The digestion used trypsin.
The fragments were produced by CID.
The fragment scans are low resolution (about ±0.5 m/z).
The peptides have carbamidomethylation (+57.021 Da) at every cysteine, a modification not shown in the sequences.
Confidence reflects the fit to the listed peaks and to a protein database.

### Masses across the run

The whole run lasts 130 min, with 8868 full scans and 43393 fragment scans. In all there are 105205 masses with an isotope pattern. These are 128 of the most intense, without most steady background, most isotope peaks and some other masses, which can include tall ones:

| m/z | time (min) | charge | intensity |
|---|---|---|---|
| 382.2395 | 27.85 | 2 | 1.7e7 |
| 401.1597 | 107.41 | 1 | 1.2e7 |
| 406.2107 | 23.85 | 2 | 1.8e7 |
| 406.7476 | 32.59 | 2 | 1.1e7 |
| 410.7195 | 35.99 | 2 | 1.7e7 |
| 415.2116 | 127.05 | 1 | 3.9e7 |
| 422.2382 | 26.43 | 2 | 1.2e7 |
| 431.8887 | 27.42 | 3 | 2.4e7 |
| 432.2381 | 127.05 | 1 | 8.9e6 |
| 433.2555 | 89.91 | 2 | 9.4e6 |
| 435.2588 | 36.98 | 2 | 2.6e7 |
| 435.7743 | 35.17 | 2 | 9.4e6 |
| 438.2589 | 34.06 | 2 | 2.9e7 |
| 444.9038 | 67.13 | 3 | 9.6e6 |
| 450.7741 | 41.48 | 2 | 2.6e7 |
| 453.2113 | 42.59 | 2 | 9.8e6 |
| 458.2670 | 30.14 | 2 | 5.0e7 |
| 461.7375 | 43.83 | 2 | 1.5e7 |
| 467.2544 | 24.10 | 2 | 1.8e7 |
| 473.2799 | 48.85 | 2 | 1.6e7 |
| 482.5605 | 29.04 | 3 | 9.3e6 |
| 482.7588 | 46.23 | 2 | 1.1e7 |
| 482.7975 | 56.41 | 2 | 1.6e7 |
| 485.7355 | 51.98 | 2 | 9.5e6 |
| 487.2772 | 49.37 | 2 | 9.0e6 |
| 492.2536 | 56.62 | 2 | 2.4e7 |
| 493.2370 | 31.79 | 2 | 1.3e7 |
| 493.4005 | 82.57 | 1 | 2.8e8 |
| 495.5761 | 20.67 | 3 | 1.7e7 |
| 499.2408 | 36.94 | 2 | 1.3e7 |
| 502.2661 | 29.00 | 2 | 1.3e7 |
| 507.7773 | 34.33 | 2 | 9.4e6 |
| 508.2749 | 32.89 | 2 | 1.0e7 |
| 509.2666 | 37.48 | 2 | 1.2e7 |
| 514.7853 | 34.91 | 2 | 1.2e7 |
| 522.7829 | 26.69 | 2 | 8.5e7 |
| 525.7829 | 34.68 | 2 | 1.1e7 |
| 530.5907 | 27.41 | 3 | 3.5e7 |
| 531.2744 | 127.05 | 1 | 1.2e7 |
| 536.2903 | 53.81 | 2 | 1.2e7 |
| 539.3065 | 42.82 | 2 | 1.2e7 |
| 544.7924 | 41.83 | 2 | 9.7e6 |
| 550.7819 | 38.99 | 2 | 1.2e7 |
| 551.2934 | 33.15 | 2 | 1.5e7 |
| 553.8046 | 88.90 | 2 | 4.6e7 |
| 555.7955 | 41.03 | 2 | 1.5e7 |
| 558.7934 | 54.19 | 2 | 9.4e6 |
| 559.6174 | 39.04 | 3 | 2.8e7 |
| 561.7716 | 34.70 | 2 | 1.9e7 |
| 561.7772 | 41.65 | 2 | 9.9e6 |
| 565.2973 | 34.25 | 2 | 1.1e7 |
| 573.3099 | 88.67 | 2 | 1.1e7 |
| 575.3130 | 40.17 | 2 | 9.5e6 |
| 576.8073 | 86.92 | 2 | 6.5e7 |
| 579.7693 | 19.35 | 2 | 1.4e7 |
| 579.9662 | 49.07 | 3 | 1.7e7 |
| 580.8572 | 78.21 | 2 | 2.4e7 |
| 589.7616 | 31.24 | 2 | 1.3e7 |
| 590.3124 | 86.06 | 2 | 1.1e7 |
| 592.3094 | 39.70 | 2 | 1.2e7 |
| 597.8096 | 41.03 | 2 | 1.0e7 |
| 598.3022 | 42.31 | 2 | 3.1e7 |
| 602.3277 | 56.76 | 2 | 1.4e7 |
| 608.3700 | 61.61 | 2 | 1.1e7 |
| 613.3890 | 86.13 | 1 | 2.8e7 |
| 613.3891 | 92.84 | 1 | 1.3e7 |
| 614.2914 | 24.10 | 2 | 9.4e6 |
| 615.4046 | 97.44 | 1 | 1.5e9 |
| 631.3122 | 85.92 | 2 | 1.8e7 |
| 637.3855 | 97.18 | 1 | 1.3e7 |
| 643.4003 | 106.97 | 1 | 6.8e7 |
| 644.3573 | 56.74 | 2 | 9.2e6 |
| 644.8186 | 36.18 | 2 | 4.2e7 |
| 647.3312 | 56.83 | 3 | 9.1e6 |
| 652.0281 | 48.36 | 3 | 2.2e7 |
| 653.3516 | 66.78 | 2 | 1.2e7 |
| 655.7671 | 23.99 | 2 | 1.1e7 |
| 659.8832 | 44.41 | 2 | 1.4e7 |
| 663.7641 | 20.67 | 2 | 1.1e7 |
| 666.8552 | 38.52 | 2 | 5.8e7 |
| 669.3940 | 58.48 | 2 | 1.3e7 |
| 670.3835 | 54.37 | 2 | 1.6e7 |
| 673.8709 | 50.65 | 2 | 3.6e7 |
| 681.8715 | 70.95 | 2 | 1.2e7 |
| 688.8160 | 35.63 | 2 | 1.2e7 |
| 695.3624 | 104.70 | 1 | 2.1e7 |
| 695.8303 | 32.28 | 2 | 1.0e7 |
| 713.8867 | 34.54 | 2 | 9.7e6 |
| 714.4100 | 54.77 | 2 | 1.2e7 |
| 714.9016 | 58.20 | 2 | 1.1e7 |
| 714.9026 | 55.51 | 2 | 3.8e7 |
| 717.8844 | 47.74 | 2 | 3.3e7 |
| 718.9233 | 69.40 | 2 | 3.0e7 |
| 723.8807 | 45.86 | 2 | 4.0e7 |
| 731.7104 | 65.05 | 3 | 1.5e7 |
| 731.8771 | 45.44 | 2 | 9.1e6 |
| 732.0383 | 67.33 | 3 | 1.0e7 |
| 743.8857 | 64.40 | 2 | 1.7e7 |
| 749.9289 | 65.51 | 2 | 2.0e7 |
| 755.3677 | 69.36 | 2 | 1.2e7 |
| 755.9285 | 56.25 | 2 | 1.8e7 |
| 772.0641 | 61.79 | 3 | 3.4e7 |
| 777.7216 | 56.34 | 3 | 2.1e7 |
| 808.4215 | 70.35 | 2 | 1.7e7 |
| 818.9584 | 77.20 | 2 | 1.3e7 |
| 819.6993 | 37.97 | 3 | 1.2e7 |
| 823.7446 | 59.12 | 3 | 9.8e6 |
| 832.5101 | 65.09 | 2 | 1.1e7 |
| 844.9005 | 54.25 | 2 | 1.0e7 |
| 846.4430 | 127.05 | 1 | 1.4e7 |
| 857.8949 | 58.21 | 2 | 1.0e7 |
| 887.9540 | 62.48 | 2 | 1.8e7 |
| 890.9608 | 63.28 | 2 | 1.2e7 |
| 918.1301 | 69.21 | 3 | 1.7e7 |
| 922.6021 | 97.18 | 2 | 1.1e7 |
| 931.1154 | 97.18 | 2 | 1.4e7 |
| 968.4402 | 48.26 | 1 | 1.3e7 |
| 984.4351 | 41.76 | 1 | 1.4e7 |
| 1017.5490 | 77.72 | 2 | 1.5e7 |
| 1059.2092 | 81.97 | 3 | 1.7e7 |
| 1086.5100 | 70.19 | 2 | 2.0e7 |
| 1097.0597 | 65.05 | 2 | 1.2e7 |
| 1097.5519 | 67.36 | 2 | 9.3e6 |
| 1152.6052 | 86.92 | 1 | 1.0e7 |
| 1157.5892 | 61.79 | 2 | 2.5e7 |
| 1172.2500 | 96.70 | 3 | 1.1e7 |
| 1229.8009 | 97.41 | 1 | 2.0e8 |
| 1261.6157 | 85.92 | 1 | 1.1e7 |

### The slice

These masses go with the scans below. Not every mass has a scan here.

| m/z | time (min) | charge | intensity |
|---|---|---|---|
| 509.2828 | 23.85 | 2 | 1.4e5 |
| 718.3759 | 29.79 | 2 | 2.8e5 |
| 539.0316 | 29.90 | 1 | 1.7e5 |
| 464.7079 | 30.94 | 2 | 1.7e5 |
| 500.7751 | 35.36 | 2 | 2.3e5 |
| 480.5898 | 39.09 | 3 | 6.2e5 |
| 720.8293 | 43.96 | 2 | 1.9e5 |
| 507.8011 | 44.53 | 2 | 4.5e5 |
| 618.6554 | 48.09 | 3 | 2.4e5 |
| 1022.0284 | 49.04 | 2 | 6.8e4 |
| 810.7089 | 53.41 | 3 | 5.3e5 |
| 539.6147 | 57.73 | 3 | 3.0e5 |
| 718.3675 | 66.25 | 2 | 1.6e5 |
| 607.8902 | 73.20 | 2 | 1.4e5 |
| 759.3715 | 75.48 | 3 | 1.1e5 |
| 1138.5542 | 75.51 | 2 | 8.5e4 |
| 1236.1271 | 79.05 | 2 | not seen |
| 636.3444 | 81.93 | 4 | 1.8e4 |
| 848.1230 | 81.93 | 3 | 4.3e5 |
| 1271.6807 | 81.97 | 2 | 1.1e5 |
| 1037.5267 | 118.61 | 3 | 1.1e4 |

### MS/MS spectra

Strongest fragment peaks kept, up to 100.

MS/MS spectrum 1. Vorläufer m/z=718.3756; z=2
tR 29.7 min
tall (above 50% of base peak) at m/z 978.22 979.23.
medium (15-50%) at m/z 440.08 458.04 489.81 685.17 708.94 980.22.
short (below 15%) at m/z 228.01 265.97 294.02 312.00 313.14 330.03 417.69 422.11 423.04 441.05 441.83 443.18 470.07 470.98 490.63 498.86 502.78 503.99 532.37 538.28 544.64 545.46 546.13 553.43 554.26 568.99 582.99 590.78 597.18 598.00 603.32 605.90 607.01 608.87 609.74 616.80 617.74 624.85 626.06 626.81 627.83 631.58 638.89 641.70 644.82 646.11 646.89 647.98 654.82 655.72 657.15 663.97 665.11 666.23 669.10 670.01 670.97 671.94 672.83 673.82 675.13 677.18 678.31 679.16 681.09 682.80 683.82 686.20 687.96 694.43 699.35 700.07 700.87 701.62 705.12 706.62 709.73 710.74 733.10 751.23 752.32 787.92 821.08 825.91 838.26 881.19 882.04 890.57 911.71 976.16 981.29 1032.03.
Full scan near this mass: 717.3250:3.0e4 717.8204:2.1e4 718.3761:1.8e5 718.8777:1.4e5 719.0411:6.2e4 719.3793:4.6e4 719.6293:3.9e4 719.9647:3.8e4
Identified fragments:
- y(4), 470.07
- y(6) +SQ, 685.17
- y(9) +PPV, 978.22
- y(9)(2+), 489.81
- b(3) +ETV, 330.03
- b(4) +Q, 458.04
- b(7) +PPV, 751.23
- b(8) +S, 838.26
- y(10)-18(2+), 544.64
- b(3)-18, 312.00
- b(4)-18, 440.08
- y(4) M+1, 470.98
- y(6) M+1, 686.20
- y(9) M+1, 979.23
Top hit: ETVQPPVSQPEPK
Certainty: 98%

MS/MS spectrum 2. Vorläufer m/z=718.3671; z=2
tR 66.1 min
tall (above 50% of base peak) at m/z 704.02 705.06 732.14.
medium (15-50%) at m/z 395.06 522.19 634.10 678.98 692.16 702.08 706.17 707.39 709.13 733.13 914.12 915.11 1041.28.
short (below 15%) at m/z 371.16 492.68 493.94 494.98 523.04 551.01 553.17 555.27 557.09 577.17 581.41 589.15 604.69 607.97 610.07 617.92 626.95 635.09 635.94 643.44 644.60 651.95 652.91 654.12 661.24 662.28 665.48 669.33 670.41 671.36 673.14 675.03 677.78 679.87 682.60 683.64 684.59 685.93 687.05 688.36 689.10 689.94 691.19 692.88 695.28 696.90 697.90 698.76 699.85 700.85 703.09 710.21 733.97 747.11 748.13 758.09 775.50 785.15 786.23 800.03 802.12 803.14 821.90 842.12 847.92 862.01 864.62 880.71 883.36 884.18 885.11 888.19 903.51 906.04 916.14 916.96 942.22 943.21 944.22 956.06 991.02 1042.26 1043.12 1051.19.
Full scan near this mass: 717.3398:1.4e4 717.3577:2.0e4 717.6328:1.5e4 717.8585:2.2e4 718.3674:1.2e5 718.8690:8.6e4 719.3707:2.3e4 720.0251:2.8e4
Identified fragments: no ion series assigned
Top hit: no reliable match

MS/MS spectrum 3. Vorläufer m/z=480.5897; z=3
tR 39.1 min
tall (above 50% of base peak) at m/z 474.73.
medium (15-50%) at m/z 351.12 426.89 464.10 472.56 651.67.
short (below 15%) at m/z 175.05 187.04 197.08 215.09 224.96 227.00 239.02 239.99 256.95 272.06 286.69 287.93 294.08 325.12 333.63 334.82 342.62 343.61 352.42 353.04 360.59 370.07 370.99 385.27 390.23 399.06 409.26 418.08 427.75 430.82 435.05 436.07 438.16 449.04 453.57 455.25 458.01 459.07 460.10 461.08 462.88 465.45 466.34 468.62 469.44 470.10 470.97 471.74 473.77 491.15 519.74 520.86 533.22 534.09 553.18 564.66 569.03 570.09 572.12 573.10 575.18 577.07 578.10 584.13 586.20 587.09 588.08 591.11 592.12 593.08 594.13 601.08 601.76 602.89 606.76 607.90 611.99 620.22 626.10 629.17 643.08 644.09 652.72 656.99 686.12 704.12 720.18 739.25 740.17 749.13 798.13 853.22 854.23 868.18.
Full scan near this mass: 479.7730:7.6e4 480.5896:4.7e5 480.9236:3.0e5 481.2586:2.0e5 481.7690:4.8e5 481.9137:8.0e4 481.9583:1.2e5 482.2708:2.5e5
Identified fragments:
- y(4), 572.12
- y(7) +PLA, 853.22
- y(7)(2+), 426.89
- y(8)(2+) +Q, 491.15
- y(10)(2+) +YG, 601.76
- y(11)(2+) +T, 651.67
- b(2) +HT, 239.02
- b(5) +YGQ, 587.09
- b(6)(2+) +P, 342.62
- b(5)-18, 569.03
- prec-18(3+), 474.73
- b(5) M+1, 588.08
- y(7) M+1, 854.23
Top hit: HTYGQPLAHFLR
Certainty: 99%

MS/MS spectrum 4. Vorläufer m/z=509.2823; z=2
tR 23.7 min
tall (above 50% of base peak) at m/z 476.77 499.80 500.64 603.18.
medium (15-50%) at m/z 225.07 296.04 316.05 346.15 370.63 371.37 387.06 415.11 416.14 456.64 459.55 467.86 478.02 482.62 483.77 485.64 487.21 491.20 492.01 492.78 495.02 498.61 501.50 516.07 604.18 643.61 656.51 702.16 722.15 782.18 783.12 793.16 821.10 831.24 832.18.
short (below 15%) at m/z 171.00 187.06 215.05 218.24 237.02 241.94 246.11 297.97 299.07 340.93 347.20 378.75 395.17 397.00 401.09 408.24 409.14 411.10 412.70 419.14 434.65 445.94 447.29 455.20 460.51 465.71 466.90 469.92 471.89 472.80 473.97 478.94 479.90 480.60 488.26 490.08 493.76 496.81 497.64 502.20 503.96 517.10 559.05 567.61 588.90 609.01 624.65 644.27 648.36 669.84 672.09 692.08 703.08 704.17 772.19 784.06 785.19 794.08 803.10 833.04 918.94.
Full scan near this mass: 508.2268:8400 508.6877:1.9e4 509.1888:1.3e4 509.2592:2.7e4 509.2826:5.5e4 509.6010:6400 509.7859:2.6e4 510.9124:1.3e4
Identified fragments:
- y(3) +QAK, 346.15
- y(5) +GI, 516.07
- y(6) +S, 603.18
- y(7) +V, 702.16
- y(8) +E, 831.24
- y(9)(2+) +S, 459.55
- b(2) +VS, 187.06
- b(3) +E, 316.05
- b(4) +V, 415.11
- b(5) +S, 502.20
- b(6) +G, 559.05
- b(7) +I, 672.09
- b(3)-18, 297.97
- b(4)-18, 397.00
- b(8)-18, 782.18
- a(4), 387.06
- prec-18(2+), 499.80
- y(5) M+1, 517.10
- y(6) M+1, 604.18
- y(7) M+1, 703.08
- y(8) M+1, 832.18
Top hit: VSEVSGIQAK
Certainty: 99%

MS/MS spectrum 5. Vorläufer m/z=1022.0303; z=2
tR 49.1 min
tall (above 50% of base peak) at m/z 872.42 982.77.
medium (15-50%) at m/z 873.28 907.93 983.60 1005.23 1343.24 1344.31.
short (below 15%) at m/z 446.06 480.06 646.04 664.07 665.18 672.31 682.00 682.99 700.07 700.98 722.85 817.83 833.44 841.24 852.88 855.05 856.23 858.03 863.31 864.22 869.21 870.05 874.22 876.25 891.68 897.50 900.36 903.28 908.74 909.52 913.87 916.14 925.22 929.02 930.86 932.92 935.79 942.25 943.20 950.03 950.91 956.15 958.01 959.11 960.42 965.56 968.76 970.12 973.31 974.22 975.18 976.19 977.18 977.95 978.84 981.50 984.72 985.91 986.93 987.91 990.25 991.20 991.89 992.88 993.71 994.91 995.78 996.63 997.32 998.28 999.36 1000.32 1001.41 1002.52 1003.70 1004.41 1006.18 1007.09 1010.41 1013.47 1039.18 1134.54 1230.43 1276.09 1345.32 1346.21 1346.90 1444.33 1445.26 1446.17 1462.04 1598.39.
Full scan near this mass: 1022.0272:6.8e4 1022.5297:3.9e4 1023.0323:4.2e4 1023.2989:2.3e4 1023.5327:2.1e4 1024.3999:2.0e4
Identified fragments:
- y(4), 446.06
- y(6) +TV, 646.04
- y(9) +ETE, 1005.23
- y(12) +PLQ, 1343.24
- y(16)(2+), 872.42
- y(17)(2+) +A, 907.93
- b(7), 700.07
- b(7)-18, 682.00
- b(7)-18 M+1, 682.99
- b(7) M+1, 700.98
- y(9) M+1, 1006.18
- y(12) M+1, 1344.31
Top hit: EVAPTTTPLQETETVEVAK
Certainty: 45%

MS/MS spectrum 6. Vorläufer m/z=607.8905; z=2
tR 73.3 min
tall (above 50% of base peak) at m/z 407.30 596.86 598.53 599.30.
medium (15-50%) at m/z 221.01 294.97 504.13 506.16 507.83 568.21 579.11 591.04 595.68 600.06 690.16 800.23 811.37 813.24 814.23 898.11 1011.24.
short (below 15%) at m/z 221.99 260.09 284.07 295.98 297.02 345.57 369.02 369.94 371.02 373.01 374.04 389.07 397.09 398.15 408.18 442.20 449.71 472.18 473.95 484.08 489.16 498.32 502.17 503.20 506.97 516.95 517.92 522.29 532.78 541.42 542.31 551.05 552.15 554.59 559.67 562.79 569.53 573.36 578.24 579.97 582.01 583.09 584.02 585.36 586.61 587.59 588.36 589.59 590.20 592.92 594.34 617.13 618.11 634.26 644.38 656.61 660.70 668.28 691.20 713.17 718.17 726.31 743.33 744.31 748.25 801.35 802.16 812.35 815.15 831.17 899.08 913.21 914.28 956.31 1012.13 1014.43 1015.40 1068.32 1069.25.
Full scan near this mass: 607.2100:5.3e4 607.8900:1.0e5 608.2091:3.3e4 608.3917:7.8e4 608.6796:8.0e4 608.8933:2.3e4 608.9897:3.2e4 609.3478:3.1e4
Identified fragments:
- y(2) +LK, 260.09
- y(7), 800.23
- y(9)(2+) +TI, 507.83
- b(5), 502.17
- b(7) +LQ, 743.33
- b(3)-18, 284.07
- b(7)-17, 726.31
- prec-18(2+), 599.30
- b(7) M+1, 744.31
- y(7) M+1, 801.35
Top hit: SLTISLQVILK
Certainty: 99%

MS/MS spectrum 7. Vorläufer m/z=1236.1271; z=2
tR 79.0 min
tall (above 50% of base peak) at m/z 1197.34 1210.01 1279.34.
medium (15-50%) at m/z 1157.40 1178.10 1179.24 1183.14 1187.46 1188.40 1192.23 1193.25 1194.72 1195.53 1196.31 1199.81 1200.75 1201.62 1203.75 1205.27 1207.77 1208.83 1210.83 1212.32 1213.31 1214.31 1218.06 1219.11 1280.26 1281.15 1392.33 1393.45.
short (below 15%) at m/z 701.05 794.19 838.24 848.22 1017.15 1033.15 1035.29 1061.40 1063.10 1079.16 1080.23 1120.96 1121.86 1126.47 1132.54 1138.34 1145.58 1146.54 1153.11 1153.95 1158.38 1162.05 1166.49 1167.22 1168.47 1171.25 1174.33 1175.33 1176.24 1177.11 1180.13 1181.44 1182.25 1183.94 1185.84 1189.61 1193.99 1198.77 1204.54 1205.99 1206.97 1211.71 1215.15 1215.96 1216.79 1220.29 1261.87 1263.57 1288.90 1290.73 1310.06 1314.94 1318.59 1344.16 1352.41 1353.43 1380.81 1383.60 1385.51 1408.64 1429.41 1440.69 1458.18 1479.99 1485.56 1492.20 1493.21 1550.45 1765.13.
Identified fragments:
- y(11), 1279.34
- y(12) +L, 1392.33
- b(11), 1079.16
- b(12) +L, 1192.23
- b(11)-18, 1061.40
- b(12)-18, 1174.33
- b(12) M+1, 1193.25
- y(11) M+1, 1280.26
Top hit: LSNYAASSGEVLPQFLQVDAFSK
Certainty: 90%

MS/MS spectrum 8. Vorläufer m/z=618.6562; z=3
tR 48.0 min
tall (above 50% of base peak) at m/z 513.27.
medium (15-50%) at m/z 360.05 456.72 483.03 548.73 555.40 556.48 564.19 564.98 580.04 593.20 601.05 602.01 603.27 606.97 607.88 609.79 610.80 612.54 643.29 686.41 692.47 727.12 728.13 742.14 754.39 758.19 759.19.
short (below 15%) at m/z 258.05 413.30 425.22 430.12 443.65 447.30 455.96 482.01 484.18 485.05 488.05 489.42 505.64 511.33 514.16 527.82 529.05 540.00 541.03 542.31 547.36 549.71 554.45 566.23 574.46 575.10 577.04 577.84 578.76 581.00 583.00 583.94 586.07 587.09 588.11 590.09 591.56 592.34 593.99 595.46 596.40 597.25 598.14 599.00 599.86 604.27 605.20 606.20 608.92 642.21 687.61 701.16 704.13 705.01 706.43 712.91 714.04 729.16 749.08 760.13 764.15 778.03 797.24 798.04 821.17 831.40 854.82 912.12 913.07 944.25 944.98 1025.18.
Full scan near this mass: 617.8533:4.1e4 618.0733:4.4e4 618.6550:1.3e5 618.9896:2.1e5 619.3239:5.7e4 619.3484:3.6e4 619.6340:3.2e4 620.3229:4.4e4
Identified fragments:
- y(4), 430.12
- y(5) +V, 529.05
- y(6) +G, 586.07
- y(7) +D, 701.16
- y(8) +G, 758.19
- y(9)(2+) +Q, 443.65
- y(12)(2+) +PSG, 564.19
- y(14)(2+) +PF, 686.41
- y(15)(2+) +R, 764.15
- y(16)(2+) +N, 821.17
- b(4), 483.03
- b(5) +P, 580.04
- b(6) +F, 727.12
- b(10)(2+), 548.73
- b(11)(2+) +G, 577.04
- b(14)(2+) +DGV, 712.91
- prec-18(3+), 612.54
- b(5) M+1, 581.00
- y(6) M+1, 587.09
Top hit: DPNRPFPSGQGDGVGLLK
Certainty: 99%

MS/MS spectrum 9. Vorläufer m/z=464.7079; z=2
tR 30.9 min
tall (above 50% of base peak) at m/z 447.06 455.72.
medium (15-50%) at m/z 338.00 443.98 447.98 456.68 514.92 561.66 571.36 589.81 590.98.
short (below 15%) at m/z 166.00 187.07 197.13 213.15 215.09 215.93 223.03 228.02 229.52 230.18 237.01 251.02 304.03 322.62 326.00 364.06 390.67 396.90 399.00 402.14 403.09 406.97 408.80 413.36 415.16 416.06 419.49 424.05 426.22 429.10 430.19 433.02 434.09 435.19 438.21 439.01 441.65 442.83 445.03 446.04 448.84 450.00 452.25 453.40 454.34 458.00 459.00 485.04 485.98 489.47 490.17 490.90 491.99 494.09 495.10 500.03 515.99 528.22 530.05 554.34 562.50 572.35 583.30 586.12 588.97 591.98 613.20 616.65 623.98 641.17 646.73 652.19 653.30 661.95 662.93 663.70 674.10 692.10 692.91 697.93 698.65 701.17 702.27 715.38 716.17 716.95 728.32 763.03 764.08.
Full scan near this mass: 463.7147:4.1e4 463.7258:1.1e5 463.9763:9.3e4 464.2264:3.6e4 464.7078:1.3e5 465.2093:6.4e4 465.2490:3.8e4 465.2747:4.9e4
Identified fragments:
- y(1) +M(ox), 166.00
- y(2) +A, 237.01
- y(3) +T, 338.00
- y(4) +F, 485.04
- b(4), 443.98
- b(6) +FT, 692.10
- b(6)-18, 674.10
- prec-18(2+), 455.72
- b(4) M+1, 445.03
- y(4) M+1, 485.98
- b(6) M+1, 692.91
Top hit: VSEQFTAM(ox)
Certainty: 98%

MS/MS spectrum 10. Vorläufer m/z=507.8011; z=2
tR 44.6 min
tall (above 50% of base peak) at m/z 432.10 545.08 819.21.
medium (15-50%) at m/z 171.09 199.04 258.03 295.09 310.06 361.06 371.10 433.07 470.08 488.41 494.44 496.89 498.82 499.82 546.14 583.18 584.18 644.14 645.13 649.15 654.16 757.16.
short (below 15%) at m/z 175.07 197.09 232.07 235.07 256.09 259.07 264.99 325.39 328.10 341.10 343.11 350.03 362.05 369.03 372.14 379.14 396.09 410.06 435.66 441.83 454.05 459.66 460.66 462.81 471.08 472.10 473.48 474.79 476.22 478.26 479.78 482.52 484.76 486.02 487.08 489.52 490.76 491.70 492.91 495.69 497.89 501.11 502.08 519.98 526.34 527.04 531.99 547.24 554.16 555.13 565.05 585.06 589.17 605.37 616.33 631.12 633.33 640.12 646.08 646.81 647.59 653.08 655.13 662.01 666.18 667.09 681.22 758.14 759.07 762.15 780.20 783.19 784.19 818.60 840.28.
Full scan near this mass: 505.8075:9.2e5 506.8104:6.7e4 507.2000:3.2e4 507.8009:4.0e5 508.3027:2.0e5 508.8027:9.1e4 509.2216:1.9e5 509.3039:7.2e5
Identified fragments:
- y(1) +R, 175.07
- y(2) +G, 232.07
- y(3) +E, 361.06
- y(4) +A, 432.10
- y(5) +L, 545.08
- y(6) +V, 644.14
- y(7) +I, 757.16
- y(8)(2+) +I, 435.66
- b(3) +SGI, 258.03
- b(4) +I, 371.10
- b(5) +V, 470.08
- b(6) +L, 583.18
- b(7) +A, 654.16
- b(8) +E, 783.19
- b(9) +G, 840.28
- prec-18(2+), 498.82
- y(3) M+1, 362.05
- b(4) M+1, 372.14
- y(4) M+1, 433.07
- b(5) M+1, 471.08
- y(5) M+1, 546.14
- b(6) M+1, 584.18
- y(6) M+1, 645.13
- b(7) M+1, 655.13
- y(7) M+1, 758.14
- b(8) M+1, 784.19
Top hit: SGIIVLAEGR
Certainty: 99%

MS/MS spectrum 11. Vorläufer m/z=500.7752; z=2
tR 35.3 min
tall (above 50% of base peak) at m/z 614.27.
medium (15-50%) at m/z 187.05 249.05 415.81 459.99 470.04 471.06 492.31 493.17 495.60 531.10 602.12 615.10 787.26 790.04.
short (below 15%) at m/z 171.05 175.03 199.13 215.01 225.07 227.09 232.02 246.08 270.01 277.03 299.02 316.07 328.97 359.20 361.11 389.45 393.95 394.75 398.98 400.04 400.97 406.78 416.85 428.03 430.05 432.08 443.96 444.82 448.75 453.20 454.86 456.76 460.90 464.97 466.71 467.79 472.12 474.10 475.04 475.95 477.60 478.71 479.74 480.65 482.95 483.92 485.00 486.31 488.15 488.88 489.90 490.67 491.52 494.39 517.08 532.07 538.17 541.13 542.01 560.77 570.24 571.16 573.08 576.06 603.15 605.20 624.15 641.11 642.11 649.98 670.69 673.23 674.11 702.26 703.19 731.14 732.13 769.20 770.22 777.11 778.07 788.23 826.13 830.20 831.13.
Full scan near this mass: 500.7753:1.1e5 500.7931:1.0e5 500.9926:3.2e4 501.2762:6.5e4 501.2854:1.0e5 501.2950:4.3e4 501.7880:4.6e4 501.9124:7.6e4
Identified fragments:
- y(1) +R, 175.03
- y(2) +G, 232.02
- y(4) +EI, 474.10
- y(5) +G, 531.10
- y(6) +A, 602.12
- y(7) +E, 731.14
- y(8) +V, 830.20
- y(8)(2+), 415.81
- b(2) +GL, 171.05
- b(3) +V, 270.01
- b(4) +E, 398.98
- b(5) +A, 470.04
- b(8) +GEI, 769.20
- y(2)-17, 215.01
- prec-18(2+), 491.52
- y(5) M+1, 532.07
- y(6) M+1, 603.15
- y(7) M+1, 732.13
- y(8) M+1, 831.13
Top hit: GLVEAGEIGR
Certainty: 98%

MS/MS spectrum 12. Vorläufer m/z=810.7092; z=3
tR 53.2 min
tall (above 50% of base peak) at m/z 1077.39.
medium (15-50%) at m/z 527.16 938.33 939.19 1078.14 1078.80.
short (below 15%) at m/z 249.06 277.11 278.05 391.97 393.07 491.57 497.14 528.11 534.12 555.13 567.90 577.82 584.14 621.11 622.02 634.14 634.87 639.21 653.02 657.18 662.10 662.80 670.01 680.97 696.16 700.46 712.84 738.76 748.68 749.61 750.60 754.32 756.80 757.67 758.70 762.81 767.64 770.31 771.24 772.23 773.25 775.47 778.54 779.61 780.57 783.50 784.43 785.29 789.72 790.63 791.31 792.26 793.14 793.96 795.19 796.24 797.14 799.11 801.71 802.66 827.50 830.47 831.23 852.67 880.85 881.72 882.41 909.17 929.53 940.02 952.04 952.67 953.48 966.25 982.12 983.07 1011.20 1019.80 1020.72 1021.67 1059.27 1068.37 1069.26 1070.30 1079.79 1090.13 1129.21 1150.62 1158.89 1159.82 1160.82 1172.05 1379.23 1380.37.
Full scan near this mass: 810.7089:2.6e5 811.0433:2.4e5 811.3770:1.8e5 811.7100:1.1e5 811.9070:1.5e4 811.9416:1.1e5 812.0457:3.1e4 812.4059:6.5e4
Identified fragments:
- y(11)(2+), 577.82
- y(15)(2+), 830.47
- y(16)(2+) +T, 880.85
- y(17)(2+) +D, 938.33
- y(18)(2+) +Y, 1019.80
- y(19)(2+) +D, 1077.39
- y(20)(2+) +Y, 1158.89
- b(2) +IY, 277.11
- b(3) +D, 391.97
- b(4) +Y, 555.13
- b(6) +DT, 771.24
- b(16)(2+), 952.67
- y(5) or a(4), 527.16
- b(3) M+1, 393.07
Top hit: IYDYDTYNDLGDPDKDPALAR
Certainty: 99%

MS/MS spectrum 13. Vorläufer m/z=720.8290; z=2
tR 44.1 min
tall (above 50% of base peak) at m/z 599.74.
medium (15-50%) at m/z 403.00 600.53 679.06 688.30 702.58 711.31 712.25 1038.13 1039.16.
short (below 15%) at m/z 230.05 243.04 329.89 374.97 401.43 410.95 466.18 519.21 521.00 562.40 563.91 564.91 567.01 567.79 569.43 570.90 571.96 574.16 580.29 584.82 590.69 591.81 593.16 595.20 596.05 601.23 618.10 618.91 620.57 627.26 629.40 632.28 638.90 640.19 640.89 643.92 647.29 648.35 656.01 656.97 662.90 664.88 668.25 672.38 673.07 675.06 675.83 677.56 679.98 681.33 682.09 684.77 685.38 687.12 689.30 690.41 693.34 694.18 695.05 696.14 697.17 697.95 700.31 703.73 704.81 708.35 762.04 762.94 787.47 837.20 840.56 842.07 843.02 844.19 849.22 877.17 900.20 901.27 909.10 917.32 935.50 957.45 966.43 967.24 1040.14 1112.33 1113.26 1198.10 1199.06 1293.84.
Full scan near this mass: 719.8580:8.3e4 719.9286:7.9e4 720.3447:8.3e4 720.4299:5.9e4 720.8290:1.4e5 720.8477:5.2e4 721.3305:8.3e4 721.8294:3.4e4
Identified fragments:
- y(4), 563.91
- y(5) +D, 679.06
- y(6) +Y, 842.07
- y(8) +PV, 1038.13
- y(9)(2+) +C, 599.74
- b(2) +IE, 243.04
- b(3) +C, 403.00
- b(6) +PVY, 762.04
- b(7) +D, 877.17
- a(3), 374.97
- y(6) M+1, 843.02
- y(8) M+1, 1039.16
Top hit: IECPVYDM(ox)IER
Certainty: 75%

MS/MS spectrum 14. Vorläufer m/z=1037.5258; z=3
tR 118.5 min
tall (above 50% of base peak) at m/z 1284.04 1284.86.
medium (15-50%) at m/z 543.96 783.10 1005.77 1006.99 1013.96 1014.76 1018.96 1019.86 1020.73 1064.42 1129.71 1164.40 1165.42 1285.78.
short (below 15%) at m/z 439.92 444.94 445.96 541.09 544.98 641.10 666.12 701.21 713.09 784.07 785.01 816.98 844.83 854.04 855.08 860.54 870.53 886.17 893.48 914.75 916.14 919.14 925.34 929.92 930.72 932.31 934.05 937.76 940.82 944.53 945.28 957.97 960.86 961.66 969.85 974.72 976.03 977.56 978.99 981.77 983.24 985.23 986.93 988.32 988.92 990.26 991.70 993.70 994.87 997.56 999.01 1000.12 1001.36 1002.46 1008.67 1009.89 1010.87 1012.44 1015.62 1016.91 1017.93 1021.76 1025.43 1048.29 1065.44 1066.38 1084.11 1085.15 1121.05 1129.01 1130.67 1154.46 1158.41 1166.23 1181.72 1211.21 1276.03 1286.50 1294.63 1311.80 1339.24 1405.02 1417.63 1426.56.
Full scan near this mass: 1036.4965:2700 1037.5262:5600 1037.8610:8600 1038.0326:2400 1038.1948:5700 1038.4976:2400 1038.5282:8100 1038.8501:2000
Identified fragments:
- y(10), 1129.71
- y(17)(2+), 929.92
- y(19)(2+) +PA, 1013.96
- y(20)(2+) +T, 1064.42
- y(21)(2+) +E, 1129.01
- y(25)(2+), 1284.04
- b(4), 444.94
- b(5) +V, 543.96
- b(6) +P, 641.10
- b(8) +AA, 783.10
- b(10) +AE, 983.24
- b(11) +T, 1084.11
- b(11)-18, 1066.38
- y(22)(2+) or b(23)(2+), 1164.40
- b(8) M+1, 784.07
- y(10) M+1, 1130.67
Top hit: (ac)-SGEEVPAAAETPAPLGEAM(ox)DLMTALQLVLK
Certainty: 90%

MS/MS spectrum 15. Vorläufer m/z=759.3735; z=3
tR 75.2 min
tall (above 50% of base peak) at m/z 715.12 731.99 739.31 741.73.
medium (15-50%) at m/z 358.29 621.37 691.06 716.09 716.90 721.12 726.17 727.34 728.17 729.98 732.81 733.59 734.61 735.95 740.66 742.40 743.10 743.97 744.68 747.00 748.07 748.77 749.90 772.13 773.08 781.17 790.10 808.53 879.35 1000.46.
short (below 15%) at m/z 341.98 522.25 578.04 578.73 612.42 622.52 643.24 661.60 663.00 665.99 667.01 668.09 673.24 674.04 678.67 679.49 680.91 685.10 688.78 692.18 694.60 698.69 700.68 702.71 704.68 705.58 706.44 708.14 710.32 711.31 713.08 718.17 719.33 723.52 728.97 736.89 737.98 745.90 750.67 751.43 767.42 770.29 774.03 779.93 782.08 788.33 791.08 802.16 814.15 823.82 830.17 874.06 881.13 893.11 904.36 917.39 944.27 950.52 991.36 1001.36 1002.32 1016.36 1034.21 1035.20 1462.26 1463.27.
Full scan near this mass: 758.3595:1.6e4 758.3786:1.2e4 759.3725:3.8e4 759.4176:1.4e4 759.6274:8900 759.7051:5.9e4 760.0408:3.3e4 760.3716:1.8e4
Identified fragments:
- y(6), 715.12
- y(6)(2+), 358.29
- y(18)(2+), 1000.46
- b(6), 673.24
- b(13)(2+), 731.99
- b(14)(2+) +V, 781.17
- b(15)(2+) +P, 830.17
- y(18)-18(2+), 991.36
- b(7) or b(14)-18(2+), 772.13
- y(6) M+1, 716.09
Top hit: IYPLDAVFDSPEDVPEDVQK
Certainty: 90%

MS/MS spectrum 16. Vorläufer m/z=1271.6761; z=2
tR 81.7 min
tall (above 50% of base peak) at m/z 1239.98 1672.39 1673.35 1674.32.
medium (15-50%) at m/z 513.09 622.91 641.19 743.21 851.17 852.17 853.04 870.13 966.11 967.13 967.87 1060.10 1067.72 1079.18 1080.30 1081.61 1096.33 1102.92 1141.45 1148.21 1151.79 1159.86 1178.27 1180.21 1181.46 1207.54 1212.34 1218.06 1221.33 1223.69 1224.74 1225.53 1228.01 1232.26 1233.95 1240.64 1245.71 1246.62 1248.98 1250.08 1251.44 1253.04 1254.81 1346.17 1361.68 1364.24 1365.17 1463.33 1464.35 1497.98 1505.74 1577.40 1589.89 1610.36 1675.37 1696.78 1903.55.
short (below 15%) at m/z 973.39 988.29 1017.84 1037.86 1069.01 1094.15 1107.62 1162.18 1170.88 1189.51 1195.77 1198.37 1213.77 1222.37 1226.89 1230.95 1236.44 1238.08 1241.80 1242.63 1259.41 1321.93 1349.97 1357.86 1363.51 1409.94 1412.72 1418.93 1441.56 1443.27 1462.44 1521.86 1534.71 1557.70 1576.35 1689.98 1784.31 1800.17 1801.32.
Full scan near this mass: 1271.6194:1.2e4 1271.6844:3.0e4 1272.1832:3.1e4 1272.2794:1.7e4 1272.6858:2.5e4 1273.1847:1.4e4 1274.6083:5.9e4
Identified fragments:
- y(7), 851.17
- y(8) +D, 966.11
- y(9) +I, 1079.18
- y(10) +V, 1178.27
- y(12) +NA, 1363.51
- y(13) +V, 1462.44
- b(6), 513.09
- b(7) +Q, 641.19
- b(9) +TQ, 870.13
- b(9)-18, 852.17
Top hit: AAVSALQTQPIVNAVIDGDDIIYR
Certainty: 99%

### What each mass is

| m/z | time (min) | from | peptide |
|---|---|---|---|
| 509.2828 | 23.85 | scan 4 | VSEVSGIQAK |
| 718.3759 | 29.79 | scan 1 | ETVQPPVSQPEPK |
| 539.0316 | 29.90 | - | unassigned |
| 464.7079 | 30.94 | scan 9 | VSEQFTAM(ox) |
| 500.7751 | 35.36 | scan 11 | GLVEAGEIGR |
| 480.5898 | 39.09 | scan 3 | HTYGQPLAHFLR |
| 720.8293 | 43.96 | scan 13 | IECPVYDM(ox)IER (uncertain) |
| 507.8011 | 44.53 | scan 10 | SGIIVLAEGR |
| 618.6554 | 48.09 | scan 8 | DPNRPFPSGQGDGVGLLK |
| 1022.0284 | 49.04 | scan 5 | EVAPTTTPLQETETVEVAK (only a guess) |
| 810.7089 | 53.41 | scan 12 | IYDYDTYNDLGDPDKDPALAR |
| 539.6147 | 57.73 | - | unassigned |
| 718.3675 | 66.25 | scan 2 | unassigned |
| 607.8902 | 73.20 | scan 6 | SLTISLQVILK |
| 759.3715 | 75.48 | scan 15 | IYPLDAVFDSPEDVPEDVQK |
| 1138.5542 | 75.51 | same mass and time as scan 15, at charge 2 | IYPLDAVFDSPEDVPEDVQK |
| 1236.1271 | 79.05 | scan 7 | LSNYAASSGEVLPQFLQVDAFSK |
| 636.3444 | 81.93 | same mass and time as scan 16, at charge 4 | AAVSALQTQPIVNAVIDGDDIIYR |
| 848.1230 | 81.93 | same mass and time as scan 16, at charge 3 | AAVSALQTQPIVNAVIDGDDIIYR |
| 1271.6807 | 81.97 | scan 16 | AAVSALQTQPIVNAVIDGDDIIYR |
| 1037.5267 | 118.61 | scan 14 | (ac)-SGEEVPAAAETPAPLGEAM(ox)DLMTALQLVLK |